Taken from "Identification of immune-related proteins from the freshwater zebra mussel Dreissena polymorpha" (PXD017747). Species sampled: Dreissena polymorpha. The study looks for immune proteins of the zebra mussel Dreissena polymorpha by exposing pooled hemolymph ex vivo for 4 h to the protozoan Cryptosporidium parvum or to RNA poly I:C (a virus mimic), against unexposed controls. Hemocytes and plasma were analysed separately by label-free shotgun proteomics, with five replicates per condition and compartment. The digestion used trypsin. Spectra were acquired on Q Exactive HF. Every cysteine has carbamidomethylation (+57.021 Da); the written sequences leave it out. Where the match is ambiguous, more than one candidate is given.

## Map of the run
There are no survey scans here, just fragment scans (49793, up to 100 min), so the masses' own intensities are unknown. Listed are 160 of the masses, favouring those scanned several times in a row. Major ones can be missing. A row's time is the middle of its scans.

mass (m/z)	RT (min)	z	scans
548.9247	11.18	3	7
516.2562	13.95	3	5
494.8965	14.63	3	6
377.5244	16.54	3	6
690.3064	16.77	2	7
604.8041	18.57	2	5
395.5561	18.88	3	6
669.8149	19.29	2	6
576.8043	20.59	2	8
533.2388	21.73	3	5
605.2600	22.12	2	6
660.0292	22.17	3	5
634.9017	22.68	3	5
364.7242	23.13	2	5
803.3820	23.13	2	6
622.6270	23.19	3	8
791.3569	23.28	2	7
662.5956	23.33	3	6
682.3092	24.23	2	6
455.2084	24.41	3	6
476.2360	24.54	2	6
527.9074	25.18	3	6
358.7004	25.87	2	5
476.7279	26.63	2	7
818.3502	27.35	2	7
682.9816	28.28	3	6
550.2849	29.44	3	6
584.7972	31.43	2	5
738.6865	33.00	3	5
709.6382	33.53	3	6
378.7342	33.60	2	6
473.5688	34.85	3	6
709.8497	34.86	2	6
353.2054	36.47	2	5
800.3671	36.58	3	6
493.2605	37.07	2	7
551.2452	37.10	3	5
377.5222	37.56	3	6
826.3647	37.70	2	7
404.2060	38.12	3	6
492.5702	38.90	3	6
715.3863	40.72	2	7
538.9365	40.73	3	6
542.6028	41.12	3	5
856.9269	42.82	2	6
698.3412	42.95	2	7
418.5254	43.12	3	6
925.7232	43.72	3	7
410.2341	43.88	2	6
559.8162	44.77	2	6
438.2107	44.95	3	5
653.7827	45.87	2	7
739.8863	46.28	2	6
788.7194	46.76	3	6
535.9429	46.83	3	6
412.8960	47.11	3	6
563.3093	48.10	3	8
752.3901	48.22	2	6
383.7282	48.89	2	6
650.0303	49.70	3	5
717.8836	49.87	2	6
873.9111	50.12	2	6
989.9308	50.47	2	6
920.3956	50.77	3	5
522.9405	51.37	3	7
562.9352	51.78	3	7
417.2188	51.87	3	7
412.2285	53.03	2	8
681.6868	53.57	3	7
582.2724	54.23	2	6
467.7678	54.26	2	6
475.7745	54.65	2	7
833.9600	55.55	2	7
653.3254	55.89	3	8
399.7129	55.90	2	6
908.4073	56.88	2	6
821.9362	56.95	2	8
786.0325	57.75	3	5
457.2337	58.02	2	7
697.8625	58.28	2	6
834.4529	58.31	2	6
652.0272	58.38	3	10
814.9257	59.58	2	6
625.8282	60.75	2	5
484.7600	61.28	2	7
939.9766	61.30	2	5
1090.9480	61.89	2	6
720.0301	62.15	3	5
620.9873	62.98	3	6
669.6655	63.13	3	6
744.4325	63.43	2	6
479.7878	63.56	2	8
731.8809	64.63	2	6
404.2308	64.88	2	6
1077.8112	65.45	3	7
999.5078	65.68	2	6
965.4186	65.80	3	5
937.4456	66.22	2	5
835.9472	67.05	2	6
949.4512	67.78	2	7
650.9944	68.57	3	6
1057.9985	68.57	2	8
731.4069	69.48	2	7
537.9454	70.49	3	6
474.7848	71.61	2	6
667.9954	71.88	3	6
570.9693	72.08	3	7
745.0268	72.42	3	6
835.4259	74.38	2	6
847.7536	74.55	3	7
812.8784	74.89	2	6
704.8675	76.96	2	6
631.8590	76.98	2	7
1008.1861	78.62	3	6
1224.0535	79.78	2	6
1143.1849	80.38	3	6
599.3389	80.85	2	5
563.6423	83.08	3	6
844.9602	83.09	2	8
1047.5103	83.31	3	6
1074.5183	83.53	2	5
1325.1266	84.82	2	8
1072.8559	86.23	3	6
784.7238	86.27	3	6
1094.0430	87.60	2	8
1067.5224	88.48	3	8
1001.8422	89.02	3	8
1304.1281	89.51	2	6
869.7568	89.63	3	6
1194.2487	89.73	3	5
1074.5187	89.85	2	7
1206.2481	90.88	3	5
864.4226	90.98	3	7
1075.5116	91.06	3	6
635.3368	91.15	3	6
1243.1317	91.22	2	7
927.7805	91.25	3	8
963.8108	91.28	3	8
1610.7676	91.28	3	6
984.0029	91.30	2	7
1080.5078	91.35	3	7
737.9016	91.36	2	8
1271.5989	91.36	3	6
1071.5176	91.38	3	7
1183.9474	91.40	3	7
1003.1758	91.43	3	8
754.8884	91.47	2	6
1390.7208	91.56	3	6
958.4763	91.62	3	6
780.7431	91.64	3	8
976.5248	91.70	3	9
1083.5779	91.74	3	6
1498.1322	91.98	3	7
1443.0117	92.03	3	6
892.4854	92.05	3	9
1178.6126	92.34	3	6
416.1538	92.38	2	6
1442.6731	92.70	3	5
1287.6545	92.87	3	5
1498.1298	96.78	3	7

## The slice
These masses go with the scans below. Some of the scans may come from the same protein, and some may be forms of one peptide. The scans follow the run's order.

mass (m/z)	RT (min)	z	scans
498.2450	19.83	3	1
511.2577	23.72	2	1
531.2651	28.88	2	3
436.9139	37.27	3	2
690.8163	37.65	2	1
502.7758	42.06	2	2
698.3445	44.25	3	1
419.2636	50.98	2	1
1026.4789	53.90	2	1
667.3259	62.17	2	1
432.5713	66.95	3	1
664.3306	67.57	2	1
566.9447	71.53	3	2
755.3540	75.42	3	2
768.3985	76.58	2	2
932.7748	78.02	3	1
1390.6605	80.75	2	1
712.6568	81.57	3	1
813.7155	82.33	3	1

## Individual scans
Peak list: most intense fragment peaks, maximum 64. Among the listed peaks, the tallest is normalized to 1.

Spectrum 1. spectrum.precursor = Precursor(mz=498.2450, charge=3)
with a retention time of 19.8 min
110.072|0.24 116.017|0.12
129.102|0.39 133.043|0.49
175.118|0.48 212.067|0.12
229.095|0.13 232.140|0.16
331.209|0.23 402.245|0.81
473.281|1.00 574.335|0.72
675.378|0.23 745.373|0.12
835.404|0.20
Fragment ions: 133.043 (C(cam) immonium) | 175.118 (y1) | 212.067 (b2-17) | 229.095 (b2) | 232.140 (y2) | 331.209 (y3) | 402.245 (y4) | 473.281 (y5) | 574.335 (y6) | 675.378 (y7) | 835.404 (y8)
Assignment: NNDKSVCTTAAVGR, near certain

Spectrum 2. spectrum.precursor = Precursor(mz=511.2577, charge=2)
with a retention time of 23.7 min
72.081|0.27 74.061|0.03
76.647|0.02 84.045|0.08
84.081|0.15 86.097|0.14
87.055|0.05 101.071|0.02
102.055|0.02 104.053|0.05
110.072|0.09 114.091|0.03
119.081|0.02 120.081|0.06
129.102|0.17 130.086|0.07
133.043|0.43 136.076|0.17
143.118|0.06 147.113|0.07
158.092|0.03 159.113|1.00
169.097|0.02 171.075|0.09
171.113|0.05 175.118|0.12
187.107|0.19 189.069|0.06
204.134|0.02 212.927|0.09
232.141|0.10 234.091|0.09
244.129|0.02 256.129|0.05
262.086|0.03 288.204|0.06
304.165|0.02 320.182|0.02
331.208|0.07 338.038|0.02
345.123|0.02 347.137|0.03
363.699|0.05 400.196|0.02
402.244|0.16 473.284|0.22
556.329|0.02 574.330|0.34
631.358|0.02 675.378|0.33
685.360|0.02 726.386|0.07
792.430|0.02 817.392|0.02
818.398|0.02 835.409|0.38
Against scan 1, the neutral mass is about 471.21 Da lighter. Recurring here: that scan's y1, y2, y3, y4, y5, y6, y7 and y8.
Fragment ions: 72.081 (V immonium) | 74.061 (T immonium) | 133.043 (C(cam) immonium) | 143.118 (int. AV-28) | 158.092 (y1-17) | 159.113 (a2) | 169.097 (b2-18) | 171.113 (int. AV) | 175.118 (y1) | 187.107 (b2) | 232.141 (y2) | 234.091 (int. CT-28) | 244.129 (int. TAA) | 262.086 (int. CT) | 331.208 (y3) | 347.137 (b3) | 402.244 (y4) | 473.284 (y5) | 574.330 (y6) | 675.378 (y7) | 817.392 (y8-18) | 818.398 (y8-18+i) | 835.409 (y8)
Assignment: SVCTTAAVGR, near certain

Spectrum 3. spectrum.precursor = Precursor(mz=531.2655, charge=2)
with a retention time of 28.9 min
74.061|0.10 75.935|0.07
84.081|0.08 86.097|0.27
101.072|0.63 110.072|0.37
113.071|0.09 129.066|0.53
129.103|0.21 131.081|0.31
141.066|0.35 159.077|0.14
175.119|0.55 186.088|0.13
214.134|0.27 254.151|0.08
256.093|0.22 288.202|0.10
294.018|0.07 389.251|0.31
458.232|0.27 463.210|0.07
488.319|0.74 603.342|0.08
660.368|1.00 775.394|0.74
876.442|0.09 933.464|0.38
Fragment ions: 74.061 (T immonium) | 84.081 (K-17 immonium) | 86.097 (L/I immonium) | 101.072 (a1) | 131.081 (int. GT-28) | 141.066 (int. GT-18) | 159.077 (int. GT) | 175.119 (y1) | 186.088 (b2) | 288.202 (y2) | 458.232 (y8-18^2) | 660.368 (y5) | 775.394 (y6) | 876.442 (y7) | 933.464 (y8)
Assignment: QGTDDEKLR, near certain

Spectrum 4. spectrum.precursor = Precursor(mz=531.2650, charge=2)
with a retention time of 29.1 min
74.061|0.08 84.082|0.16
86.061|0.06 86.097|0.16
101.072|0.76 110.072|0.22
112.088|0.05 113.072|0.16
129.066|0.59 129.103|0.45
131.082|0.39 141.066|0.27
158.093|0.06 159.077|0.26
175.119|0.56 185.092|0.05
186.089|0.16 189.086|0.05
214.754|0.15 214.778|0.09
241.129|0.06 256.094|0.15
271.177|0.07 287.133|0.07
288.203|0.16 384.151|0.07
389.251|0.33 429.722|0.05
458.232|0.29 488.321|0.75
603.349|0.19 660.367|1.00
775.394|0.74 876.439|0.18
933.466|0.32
The same precursor as scan 3 and at about the same time. The peaks in common include scan 3's b2, y1, y2, y5, y6, y7 and y8.
Fragment ions: 74.061 (T immonium) | 84.082 (K-17 immonium) | 86.097 (L/I immonium) | 101.072 (a1) | 112.088 (R-17 immonium) | 131.082 (int. GT-28) | 141.066 (int. GT-18) | 158.093 (a2) | 159.077 (int. GT) | 175.119 (y1) | 186.089 (b2) | 271.177 (y2-17) | 287.133 (b3) | 288.203 (y2) | 384.151 (b4-18) | 429.722 (y7-18^2) | 458.232 (y8-18^2) | 660.367 (y5) | 775.394 (y6) | 876.439 (y7) | 933.466 (y8)
Assignment: QGTDDEKLR, near certain

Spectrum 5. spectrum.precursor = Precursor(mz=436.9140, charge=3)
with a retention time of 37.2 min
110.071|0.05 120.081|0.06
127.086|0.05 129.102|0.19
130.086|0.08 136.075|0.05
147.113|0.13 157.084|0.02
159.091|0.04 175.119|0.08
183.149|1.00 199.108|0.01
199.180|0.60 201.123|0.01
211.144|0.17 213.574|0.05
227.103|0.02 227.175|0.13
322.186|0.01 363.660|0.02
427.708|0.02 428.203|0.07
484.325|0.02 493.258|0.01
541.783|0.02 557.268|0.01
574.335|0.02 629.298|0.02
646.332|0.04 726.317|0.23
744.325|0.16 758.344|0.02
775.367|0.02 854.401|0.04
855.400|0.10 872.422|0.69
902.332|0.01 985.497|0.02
Fragment ions: 129.102 (y1-18) | 130.086 (y1-17) | 147.113 (y1) | 183.149 (int. LP-28) | 199.108 (int. PE-28) | 199.180 (a2) | 211.144 (int. LP) | 227.103 (int. PE) | 227.175 (b2) | 427.708 (y7-18^2) | 428.203 (y7-17^2) | 493.258 (y8^2) | 541.783 (y9^2) | 629.298 (y5-17) | 646.332 (y5) | 726.317 (int. PERNND) | 758.344 (y6-17) | 775.367 (y6) | 854.401 (y7-18) | 855.400 (y7-17) | 872.422 (y7) | 985.497 (y8)
Assignment: LLPIPERNNDK, near certain

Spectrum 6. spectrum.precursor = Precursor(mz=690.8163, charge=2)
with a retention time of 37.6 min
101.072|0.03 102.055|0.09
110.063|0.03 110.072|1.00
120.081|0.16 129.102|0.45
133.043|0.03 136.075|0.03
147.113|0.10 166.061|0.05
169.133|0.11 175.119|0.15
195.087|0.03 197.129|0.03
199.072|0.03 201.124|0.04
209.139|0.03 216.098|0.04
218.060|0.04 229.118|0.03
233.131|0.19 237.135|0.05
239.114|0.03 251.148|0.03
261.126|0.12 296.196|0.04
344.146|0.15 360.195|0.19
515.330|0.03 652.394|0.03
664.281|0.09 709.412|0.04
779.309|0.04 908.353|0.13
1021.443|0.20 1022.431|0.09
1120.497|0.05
Fragment ions: 101.072 (Q immonium) | 102.055 (E immonium) | 133.043 (C(cam) immonium) | 175.119 (y1) | 197.129 (b2-64) | 233.131 (a2) | 261.126 (b2) | 296.196 (b3-64) | 360.195 (b3) | 664.281 (y5) | 779.309 (y6) | 908.353 (y7) | 1021.443 (y8) | 1120.497 (y9)
Assignment: M(ox)LVIEDCQNSR, near certain

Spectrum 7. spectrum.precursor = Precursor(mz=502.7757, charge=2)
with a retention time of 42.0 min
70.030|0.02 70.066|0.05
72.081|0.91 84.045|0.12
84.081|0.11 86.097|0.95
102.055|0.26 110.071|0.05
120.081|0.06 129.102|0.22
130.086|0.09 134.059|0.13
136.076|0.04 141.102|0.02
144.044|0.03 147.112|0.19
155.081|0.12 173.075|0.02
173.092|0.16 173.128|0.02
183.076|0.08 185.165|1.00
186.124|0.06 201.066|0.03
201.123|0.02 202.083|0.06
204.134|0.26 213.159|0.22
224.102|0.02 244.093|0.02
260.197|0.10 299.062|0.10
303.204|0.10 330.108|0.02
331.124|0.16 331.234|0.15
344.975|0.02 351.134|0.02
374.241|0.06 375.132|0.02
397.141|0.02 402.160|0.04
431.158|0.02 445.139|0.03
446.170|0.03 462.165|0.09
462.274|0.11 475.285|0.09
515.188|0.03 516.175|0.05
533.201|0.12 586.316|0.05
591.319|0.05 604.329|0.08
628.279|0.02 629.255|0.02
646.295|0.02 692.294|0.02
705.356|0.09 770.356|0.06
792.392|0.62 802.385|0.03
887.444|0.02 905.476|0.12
Fragment ions: 72.081 (V immonium) | 84.045 (E-18 immonium) | 84.081 (K-17 immonium) | 86.097 (L/I immonium) | 102.055 (E immonium) | 129.102 (y1-18) | 130.086 (y1-17) | 147.112 (y1) | 173.128 (int. LS-28) | 185.165 (a2) | 201.123 (int. LS) | 202.083 (int. SN) | 213.159 (b2) | 244.093 (int. NE) | 260.197 (y2) | 331.124 (int. SNE) | 331.234 (y3) | 375.132 (int. NEM) | 446.170 (int. NEMA) | 462.165 (int. SNEM) | 462.274 (y4) | 591.319 (y5) | 705.356 (y6) | 792.392 (y7) | 905.476 (y8)
Assignment: VLSNEMALK, near certain

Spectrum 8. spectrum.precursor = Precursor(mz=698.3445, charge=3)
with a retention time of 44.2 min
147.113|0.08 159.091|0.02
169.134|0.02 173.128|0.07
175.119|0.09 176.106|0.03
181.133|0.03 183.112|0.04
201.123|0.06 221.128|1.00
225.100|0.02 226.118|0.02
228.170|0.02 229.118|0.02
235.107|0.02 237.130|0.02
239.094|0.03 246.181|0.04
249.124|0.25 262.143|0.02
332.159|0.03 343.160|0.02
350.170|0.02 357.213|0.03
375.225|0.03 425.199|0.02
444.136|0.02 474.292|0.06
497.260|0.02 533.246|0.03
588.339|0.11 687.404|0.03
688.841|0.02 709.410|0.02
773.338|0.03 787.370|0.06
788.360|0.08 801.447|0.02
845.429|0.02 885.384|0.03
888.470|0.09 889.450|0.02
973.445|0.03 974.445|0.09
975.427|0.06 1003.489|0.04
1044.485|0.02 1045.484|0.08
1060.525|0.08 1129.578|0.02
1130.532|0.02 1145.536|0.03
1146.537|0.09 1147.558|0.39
Fragment ions: no assignments
Assignment: not identified
Part of the spectrum fits: TFSGDSNVNVEVK (2+), giving 147.113 (y1) | 246.181 (y2) | 249.124 (b2) | 375.225 (y3) | 474.292 (y4) | 588.339 (y5) | 687.404 (y6) | 801.447 (y7) | 1060.525 (y10) | 1147.558 (y11)

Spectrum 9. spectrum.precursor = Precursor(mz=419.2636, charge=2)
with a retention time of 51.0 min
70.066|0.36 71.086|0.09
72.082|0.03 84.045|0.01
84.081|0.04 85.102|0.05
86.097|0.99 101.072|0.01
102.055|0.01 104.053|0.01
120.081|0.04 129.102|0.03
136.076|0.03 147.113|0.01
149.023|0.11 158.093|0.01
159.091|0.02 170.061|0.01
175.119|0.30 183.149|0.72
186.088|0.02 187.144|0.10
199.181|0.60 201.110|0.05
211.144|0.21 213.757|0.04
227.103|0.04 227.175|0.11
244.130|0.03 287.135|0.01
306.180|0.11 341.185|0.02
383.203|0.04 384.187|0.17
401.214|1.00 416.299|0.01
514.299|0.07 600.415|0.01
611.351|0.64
Against scan 5, this peptide measures about 471.21 Da lighter. The peaks in common include scan 5's b2. Shifted by that mass, divided by the ion's charge: scan 5's y5 to 175.119 (y1 here), y7 to 401.214 (y3 here), y8 to 514.299 (y4 here), y9^2 to 306.180 (y5^2 here).
Fragment ions: 70.066 (P immonium) | 84.045 (E-18 immonium) | 86.097 (L/I immonium) | 102.055 (E immonium) | 158.093 (y1-17) | 175.119 (y1) | 183.149 (int. LP-28) | 199.181 (a2) | 211.144 (int. LP) | 227.103 (int. PE) | 227.175 (b2) | 287.135 (y2-17) | 306.180 (y5^2) | 383.203 (y3-18) | 384.187 (y3-17) | 401.214 (y3) | 514.299 (y4) | 611.351 (y5)
Assignment: LLPIPER, very likely

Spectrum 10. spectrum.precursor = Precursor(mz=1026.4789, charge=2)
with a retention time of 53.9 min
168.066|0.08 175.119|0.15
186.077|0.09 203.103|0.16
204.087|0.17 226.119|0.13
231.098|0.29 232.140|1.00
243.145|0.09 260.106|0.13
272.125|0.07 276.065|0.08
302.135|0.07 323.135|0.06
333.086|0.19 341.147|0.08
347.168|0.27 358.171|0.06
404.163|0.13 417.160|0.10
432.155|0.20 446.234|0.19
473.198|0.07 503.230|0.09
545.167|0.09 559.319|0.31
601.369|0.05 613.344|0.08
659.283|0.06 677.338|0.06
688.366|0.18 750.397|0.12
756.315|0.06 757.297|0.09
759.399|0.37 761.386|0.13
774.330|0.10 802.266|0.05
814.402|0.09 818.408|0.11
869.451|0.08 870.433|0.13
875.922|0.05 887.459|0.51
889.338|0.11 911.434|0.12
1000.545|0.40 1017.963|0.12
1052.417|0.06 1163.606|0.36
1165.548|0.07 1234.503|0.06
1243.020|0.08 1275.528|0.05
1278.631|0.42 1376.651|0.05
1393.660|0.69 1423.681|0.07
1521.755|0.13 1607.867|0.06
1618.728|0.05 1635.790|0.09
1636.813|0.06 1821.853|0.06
Fragment ions: 175.119 (y1) | 203.103 (a2) | 231.098 (b2) | 232.140 (y2) | 243.145 (int. NK) | 272.125 (int. VDG) | 302.135 (b3) | 347.168 (y3) | 358.171 (int. DNK) | 417.160 (b4) | 446.234 (y4) | 473.198 (int. DNKD) | 559.319 (y5) | 688.366 (y6) | 756.315 (b7-18) | 757.297 (b7-17) | 759.399 (y7) | 761.386 (y13^2) | 774.330 (b7) | 818.408 (y14^2) | 869.451 (y8-18) | 870.433 (y8-17) | 875.922 (y15^2) | 887.459 (y8) | 911.434 (y16^2) | 1000.545 (y9) | 1017.963 (precursor-17^2) | 1052.417 (b9) | 1163.606 (y10) | 1278.631 (y11) | 1393.660 (y12) | 1521.755 (y13) | 1635.790 (y14) | 1821.853 (y16)
Assignment: TEADNKDDYIQAELVDGR, likely

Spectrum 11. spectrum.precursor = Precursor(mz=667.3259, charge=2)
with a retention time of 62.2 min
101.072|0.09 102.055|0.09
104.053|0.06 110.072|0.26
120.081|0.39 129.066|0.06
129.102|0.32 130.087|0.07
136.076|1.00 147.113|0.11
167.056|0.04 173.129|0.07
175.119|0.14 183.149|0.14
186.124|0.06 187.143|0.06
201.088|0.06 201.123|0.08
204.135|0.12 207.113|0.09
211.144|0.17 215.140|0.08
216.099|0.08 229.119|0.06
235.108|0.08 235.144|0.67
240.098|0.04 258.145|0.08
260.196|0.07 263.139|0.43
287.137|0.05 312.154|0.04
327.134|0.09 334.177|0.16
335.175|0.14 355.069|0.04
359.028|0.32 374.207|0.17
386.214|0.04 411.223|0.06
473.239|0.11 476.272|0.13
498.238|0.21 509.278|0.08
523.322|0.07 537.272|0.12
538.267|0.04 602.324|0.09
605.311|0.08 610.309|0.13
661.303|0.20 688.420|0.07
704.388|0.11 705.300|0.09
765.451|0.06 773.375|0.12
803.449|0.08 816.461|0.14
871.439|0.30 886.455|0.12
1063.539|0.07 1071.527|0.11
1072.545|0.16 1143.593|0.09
Fragment ions: 102.055 (E immonium) | 104.053 (M immonium) | 129.102 (y1-18) | 130.087 (y1-17) | 136.076 (Y immonium) | 147.113 (y1) | 186.124 (y2-18) | 204.135 (y2) | 235.144 (a2) | 263.139 (b2) | 334.177 (b3) | 335.175 (y3) | 374.207 (int. PIY) | 411.223 (int. AEPI) | 498.238 (y4) | 537.272 (int. PIYY) | 661.303 (y5) | 871.439 (y7) | 1071.527 (y9)
Assignment: VYAEPIYYMGK, near certain
Probably mixed in: KPSPILEQSSMVVETVEK (3+), giving 476.272 (y4) | 523.322 (b5) | 605.311 (y5) | 704.388 (y6) | 765.451 (b7) | 803.449 (y7)

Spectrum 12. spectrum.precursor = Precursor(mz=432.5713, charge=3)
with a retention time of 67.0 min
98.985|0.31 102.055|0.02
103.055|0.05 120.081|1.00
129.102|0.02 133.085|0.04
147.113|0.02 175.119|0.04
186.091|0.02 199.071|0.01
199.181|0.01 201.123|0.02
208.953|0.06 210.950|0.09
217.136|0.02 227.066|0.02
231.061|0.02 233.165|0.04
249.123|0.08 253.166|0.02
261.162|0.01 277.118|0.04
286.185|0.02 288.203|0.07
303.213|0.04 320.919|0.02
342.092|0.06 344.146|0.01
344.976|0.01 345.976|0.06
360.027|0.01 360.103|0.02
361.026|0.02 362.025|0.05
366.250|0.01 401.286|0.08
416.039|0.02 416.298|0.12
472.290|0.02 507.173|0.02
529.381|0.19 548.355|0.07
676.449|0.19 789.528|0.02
Fragment ions: 102.055 (E immonium) | 120.081 (F immonium) | 129.102 (y1-18) | 147.113 (y1) | 231.061 (int. DD) | 249.123 (a2) | 277.118 (b2) | 286.185 (y2-17) | 303.213 (y2) | 342.092 (int. EDD-18) | 344.146 (int. DDL) | 360.103 (int. EDD) | 416.298 (y3) | 507.173 (b4) | 529.381 (y4) | 676.449 (y5) | 789.528 (y6)
Assignment: FEDDLFLIRK, near certain

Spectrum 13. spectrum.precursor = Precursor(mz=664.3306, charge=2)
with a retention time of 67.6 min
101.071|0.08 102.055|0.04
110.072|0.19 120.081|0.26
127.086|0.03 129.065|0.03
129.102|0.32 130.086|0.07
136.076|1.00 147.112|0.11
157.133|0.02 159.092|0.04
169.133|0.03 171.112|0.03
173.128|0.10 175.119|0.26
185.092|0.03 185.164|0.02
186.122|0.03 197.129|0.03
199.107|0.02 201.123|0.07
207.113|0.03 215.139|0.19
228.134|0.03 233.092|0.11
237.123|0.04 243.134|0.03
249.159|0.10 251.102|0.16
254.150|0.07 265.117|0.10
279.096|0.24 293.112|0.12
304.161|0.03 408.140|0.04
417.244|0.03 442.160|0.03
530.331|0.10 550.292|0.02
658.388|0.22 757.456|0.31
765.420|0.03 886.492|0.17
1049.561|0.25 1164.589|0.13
Fragment ions: 101.071 (Q immonium) | 102.055 (E immonium) | 136.076 (Y immonium) | 175.119 (y1) | 215.139 (int. LE-28) | 228.134 (int. VQ) | 243.134 (int. LE) | 251.102 (a2) | 265.117 (int. YE-28) | 279.096 (b2) | 293.112 (int. YE) | 304.161 (y2) | 408.140 (int. DYE) | 417.244 (y3) | 442.160 (b3) | 530.331 (y4) | 658.388 (y5) | 757.456 (y6) | 886.492 (y7) | 1049.561 (y8) | 1164.589 (y9)
Assignment: YDYEVQLLER, near certain

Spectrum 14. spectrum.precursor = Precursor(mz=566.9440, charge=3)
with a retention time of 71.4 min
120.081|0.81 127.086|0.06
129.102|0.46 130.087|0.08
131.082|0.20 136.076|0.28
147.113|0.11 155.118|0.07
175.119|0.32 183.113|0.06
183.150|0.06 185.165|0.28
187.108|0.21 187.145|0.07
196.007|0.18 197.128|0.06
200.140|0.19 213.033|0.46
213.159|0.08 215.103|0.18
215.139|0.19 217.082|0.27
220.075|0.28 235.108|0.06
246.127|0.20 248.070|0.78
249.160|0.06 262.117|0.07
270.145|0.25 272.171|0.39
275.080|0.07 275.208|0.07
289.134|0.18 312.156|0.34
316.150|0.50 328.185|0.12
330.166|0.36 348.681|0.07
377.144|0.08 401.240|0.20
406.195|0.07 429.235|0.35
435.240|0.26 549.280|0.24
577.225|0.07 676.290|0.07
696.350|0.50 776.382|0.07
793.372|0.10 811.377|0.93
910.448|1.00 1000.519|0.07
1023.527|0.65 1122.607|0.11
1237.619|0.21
Fragment ions: no assignments
Assignment: none found

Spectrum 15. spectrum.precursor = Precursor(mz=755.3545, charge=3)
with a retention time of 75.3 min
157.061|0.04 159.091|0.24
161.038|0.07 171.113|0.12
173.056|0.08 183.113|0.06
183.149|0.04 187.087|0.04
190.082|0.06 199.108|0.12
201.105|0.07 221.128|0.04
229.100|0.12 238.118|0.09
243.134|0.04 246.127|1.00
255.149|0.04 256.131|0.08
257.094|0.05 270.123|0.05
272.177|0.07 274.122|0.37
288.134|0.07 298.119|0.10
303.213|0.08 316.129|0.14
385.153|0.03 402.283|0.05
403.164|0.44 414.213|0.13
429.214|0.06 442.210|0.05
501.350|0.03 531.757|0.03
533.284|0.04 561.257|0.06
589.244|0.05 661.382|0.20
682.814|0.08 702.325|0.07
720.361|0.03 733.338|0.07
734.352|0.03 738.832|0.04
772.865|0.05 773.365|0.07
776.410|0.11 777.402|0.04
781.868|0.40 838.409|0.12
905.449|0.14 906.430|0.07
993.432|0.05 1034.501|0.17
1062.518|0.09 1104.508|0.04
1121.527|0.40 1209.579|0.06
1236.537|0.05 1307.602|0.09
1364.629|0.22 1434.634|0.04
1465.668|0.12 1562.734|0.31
Fragment ions: 159.091 (W immonium) | 171.113 (int. PT-28) | 199.108 (int. PT) | 238.118 (int. PTG-18) | 243.134 (int. LE) | 246.127 (a2) | 256.131 (int. PTG) | 274.122 (b2) | 288.134 (int. EW-28) | 298.119 (int. EW-18) | 303.213 (y2) | 316.129 (int. EW) | 385.153 (b3-18) | 402.283 (y3) | 403.164 (b3) | 429.214 (int. LEW) | 442.210 (int. PTGW) | 501.350 (y4) | 589.244 (b4) | 661.382 (y5) | 682.814 (y11^2) | 702.325 (b5) | 733.338 (y12^2) | 772.865 (y13-18^2) | 773.365 (y13-18^2+i) | 776.410 (y6) | 781.868 (y13^2) | 838.409 (y14^2) | 905.449 (y7) | 1034.501 (y8) | 1104.508 (y9-17) | 1121.527 (y9) | 1307.602 (y10) | 1364.629 (y11) | 1465.668 (y12) | 1562.734 (y13)
Assignment: CLEWLPTGWSEEDCVVRK, near certain

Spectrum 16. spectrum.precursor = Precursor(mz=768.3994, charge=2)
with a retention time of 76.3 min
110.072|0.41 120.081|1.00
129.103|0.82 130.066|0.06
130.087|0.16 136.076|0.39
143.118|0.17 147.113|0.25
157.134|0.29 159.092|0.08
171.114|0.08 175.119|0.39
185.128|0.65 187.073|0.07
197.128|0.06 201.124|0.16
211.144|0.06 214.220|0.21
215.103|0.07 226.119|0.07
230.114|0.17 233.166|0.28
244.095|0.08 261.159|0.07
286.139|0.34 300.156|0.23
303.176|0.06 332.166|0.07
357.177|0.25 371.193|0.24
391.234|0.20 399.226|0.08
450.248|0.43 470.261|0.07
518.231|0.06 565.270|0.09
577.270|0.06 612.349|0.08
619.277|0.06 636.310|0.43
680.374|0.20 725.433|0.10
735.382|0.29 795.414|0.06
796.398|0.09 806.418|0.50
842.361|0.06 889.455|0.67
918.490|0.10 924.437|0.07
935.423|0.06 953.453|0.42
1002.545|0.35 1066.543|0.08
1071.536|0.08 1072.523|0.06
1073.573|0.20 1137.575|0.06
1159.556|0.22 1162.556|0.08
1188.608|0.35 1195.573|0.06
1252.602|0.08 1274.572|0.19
Fragment ions: 120.081 (F immonium) | 157.134 (a2) | 175.119 (y1) | 185.128 (b2) | 286.139 (int. AVD) | 300.156 (int. DAI) | 303.176 (y2) | 332.166 (int. AIM(ox)) | 357.177 (int. AVDA) | 399.226 (b4) | 450.248 (y3) | 470.261 (b5) | 565.270 (y4) | 636.310 (y5) | 735.382 (y6) | 806.418 (y7) | 889.455 (y8-64) | 953.453 (y8) | 1002.545 (y9-64) | 1066.543 (y9) | 1073.573 (y10-64) | 1137.575 (y10) | 1188.608 (y11-64) | 1252.602 (y11)
Assignment: IAVDAIM(ox)AVADFQR, near certain

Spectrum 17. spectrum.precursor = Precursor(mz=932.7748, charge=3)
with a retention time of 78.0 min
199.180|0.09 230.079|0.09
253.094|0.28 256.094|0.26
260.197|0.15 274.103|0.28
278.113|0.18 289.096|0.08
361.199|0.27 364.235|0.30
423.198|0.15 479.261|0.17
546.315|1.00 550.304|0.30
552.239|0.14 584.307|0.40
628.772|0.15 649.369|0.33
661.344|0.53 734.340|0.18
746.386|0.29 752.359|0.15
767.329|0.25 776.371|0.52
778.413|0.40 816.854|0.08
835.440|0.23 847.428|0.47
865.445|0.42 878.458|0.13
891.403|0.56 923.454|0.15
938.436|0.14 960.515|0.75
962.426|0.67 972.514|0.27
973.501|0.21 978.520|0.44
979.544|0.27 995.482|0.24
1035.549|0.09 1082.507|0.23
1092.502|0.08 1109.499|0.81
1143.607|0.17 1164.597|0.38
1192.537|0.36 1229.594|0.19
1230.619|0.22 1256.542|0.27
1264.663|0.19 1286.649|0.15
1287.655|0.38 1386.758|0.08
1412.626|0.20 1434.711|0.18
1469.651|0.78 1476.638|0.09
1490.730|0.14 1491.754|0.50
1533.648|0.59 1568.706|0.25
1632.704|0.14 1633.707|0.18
Fragment ions: 199.180 (a2) | 253.094 (int. HD) | 278.113 (int. GGY) | 361.199 (y2) | 364.235 (b3) | 423.198 (int. HDAV) | 479.261 (b4) | 546.315 (y4) | 550.304 (b5) | 628.772 (y10^2) | 649.369 (b6) | 661.344 (y5) | 767.329 (y13^2) | 776.371 (y6) | 778.413 (b7) | 816.854 (y14^2) | 847.428 (b8-18) | 865.445 (b8) | 891.403 (y7) | 960.515 (b9-18) | 962.426 (y8) | 978.520 (b9) | 1109.499 (y9) | 1164.597 (b10) | 1192.537 (y10-64) | 1256.542 (y10) | 1412.626 (y12-64) | 1469.651 (y13-64) | 1476.638 (y12) | 1533.648 (y13) | 1632.704 (y14) | 1633.707 (y14+i)
Assignment: ILHDAVESLWVGGYM(ox)FADDDGKWR, near certain

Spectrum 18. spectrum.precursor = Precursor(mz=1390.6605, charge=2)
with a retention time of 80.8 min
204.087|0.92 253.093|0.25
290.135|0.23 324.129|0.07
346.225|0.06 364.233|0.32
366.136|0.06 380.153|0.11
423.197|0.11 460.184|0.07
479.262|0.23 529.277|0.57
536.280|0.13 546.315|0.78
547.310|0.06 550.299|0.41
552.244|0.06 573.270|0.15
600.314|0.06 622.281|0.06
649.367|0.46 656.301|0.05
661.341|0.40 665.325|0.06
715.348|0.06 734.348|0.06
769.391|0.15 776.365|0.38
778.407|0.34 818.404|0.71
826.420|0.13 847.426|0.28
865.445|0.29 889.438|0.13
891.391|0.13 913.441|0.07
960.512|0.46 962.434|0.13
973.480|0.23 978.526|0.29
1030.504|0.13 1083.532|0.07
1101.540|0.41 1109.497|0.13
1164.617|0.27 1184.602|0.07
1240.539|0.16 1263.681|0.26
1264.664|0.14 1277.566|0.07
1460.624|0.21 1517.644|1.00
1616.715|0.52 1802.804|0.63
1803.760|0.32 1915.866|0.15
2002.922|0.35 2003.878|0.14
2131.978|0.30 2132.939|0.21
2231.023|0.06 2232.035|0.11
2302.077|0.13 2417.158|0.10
Compared with scan 17, the neutral mass is about 16.00 Da lighter. Shared peaks include scan 17's b9, b10, y4, y5, y6, y7, y8 and y9. Moved by the same mass: scan 17's y10 to 1240.539, y12 to 1460.624, y13 to 1517.644, y14 to 1616.715.
Fragment ions: 253.093 (int. HD) | 324.129 (int. HDA) | 346.225 (b3-18) | 364.233 (b3) | 423.197 (int. HDAV) | 479.262 (b4) | 546.315 (y4) | 550.299 (b5) | 649.367 (b6) | 661.341 (y5) | 776.365 (y6) | 778.407 (b7) | 847.426 (b8-18) | 865.445 (b8) | 891.391 (y7) | 960.512 (b9-18) | 962.434 (y8) | 978.526 (b9) | 1109.497 (y9) | 1164.617 (b10) | 1240.539 (y10) | 1263.681 (b11) | 1277.566 (y22^2) | 1460.624 (y12) | 1517.644 (y13) | 1616.715 (y14) | 1802.804 (y15) | 1915.866 (y16) | 2002.922 (y17) | 2131.978 (y18) | 2231.023 (y19) | 2232.035 (y19+i) | 2302.077 (y20)
Assignment: ILHDAVESLWVGGYMFADDDGKWR, near certain

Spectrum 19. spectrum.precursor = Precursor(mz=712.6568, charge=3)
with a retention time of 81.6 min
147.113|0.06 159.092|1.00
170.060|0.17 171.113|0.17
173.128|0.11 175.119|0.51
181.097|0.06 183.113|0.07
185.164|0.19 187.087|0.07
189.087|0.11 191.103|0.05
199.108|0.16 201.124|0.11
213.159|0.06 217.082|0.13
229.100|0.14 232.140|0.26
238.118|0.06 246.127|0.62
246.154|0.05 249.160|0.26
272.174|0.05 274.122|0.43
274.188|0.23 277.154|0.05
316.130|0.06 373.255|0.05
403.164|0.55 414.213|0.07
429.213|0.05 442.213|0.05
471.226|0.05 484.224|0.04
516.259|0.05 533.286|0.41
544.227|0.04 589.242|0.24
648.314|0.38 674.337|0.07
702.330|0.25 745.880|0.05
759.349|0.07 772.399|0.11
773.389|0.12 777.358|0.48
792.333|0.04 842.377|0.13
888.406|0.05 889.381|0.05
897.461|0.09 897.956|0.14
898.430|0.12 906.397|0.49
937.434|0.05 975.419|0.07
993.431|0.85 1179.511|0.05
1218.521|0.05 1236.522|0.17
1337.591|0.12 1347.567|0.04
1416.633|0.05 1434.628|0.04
Against scan 15, this peptide measures about 128.09 Da lighter. The peaks in common include that scan's b2, b3, b4 and b5. Shifted by that mass: scan 15's y2 to 175.119 (y1 here), y3 to 274.188 (y2 here), y4 to 373.255 (y3 here), y5 to 533.286 (y4 here), y6 to 648.314 (y5 here).
Fragment ions: 159.092 (W immonium) | 171.113 (int. PT-28) | 175.119 (y1) | 181.097 (int. PT-18) | 189.087 (int. SE-28) | 199.108 (int. PT) | 217.082 (int. SE) | 246.127 (a2) | 274.122 (b2) | 274.188 (y2) | 316.130 (int. EW) | 373.255 (y3) | 403.164 (b3) | 429.213 (int. LEW) | 516.259 (y4-17) | 533.286 (y4) | 589.242 (b4) | 648.314 (y5) | 674.337 (a5) | 702.330 (b5) | 759.349 (y6-18) | 777.358 (y6) | 906.397 (y7) | 975.419 (y8-18) | 993.431 (y8) | 1179.511 (y9) | 1218.521 (y10-18) | 1236.522 (y10) | 1416.633 (y12-18) | 1434.628 (y12)
Assignment: CLEWLPTGWSEEDCVVR, near certain

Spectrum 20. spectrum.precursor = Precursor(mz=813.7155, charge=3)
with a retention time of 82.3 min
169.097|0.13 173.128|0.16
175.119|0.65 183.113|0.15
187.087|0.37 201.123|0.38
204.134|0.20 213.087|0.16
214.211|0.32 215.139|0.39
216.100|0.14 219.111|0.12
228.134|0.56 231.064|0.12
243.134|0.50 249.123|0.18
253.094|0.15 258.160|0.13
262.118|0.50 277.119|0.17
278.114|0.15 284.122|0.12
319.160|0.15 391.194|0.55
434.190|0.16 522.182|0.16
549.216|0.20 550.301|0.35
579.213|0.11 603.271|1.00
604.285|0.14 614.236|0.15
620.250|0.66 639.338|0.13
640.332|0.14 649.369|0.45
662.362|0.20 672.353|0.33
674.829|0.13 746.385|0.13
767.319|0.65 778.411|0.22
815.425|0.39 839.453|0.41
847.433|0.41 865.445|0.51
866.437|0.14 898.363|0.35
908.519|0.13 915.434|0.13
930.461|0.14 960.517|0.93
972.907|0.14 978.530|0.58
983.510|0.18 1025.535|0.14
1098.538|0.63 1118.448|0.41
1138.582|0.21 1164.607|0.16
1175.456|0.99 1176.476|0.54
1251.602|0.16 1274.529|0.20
Fragment ions: 204.134 (y2) | 278.114 (int. GGY) | 319.160 (y3) | 434.190 (y4) | 549.216 (y5) | 550.301 (b5) | 620.250 (y6) | 649.369 (b6) | 767.319 (y7) | 778.411 (b7) | 847.433 (b8-18) | 865.445 (b8) | 898.363 (y8) | 960.517 (b9-18) | 978.530 (b9) | 1118.448 (y10) | 1164.607 (b10) | 1175.456 (y11) | 1274.529 (y12)
Assignment: ILHDAVESLWVGGYMFADDDGK at M+1, near certain

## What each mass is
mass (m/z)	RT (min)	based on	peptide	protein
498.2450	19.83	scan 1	NNDKSVCTTAAVGR	Salivary lipocalin (A0A9D4IX11)
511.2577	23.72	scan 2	SVCTTAAVGR	Salivary lipocalin (A0A9D4IX11)
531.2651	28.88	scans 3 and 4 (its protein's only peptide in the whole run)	QGTDDEKLR	Uncharacterized protein (A0A9D4HNT8) (rests on one peptide)
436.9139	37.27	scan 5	LLPIPERNNDK	Salivary lipocalin (A0A9D4IX11)
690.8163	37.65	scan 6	M(ox)LVIEDCQNSR	T-complex protein 1 subunit epsilon (A0A9D3YRZ6)
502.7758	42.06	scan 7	VLSNEMALK	Uncharacterized protein (A0A9D3Y7F7)
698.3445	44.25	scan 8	unlabelled	-
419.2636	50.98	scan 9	LLPIPER	Salivary lipocalin (A0A9D4IX11)
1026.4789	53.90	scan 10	TEADNKDDYIQAELVDGR (uncertain)	-
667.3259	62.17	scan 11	VYAEPIYYMGK	Salivary lipocalin (A0A9D4IX11)
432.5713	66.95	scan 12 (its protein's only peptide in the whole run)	FEDDLFLIRK	Fibrinogen C-terminal domain-containing protein (A0A9D4F8G9) (rests on one peptide)
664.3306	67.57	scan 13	YDYEVQLLER	Uncharacterized protein (A0A9D3Y7F7)
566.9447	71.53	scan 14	unlabelled	-
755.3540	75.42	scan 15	CLEWLPTGWSEEDCVVRK	C-type lectin domain-containing protein (A0A9D4GPR0)
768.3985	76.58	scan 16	IAVDAIM(ox)AVADFQR	T-complex protein 1 subunit epsilon (A0A9D3YRZ6)
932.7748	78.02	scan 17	ILHDAVESLWVGGYM(ox)FADDDGKWR	C-type lectin domain-containing protein (A0A9D4GPR0)
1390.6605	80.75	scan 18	ILHDAVESLWVGGYMFADDDGKWR	C-type lectin domain-containing protein (A0A9D4GPR0)
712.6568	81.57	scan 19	CLEWLPTGWSEEDCVVR	C-type lectin domain-containing protein (A0A9D4GPR0)
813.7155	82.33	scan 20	ILHDAVESLWVGGYMFADDDGK at M+1	C-type lectin domain-containing protein (A0A9D4GPR0)

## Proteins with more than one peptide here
- Scans 1, 2, 5, 9 and 11: 5 peptides of Salivary lipocalin (DPMN_165829, A0A9D4IX11). These scans cover residues 99-119 and 125-135 of its 152 residues.
- Scans 6 and 16: 2 peptides of T-complex protein 1 subunit epsilon (DPMN_078867, A0A9D3YRZ6). These scans cover residues 188-201 and 371-381 of its 541 residues.
- Scans 7 and 13: 2 peptides of Uncharacterized protein (DPMN_081111, A0A9D3Y7F7). These scans cover residues 27-45 of its 97 residues.
- Scans 15, 17, 18, 19 and 20: 4 peptides of C-type lectin domain-containing protein (DPMN_120868, A0A9D4GPR0). These scans cover residues 142-165 and 192-209 of its 218 residues.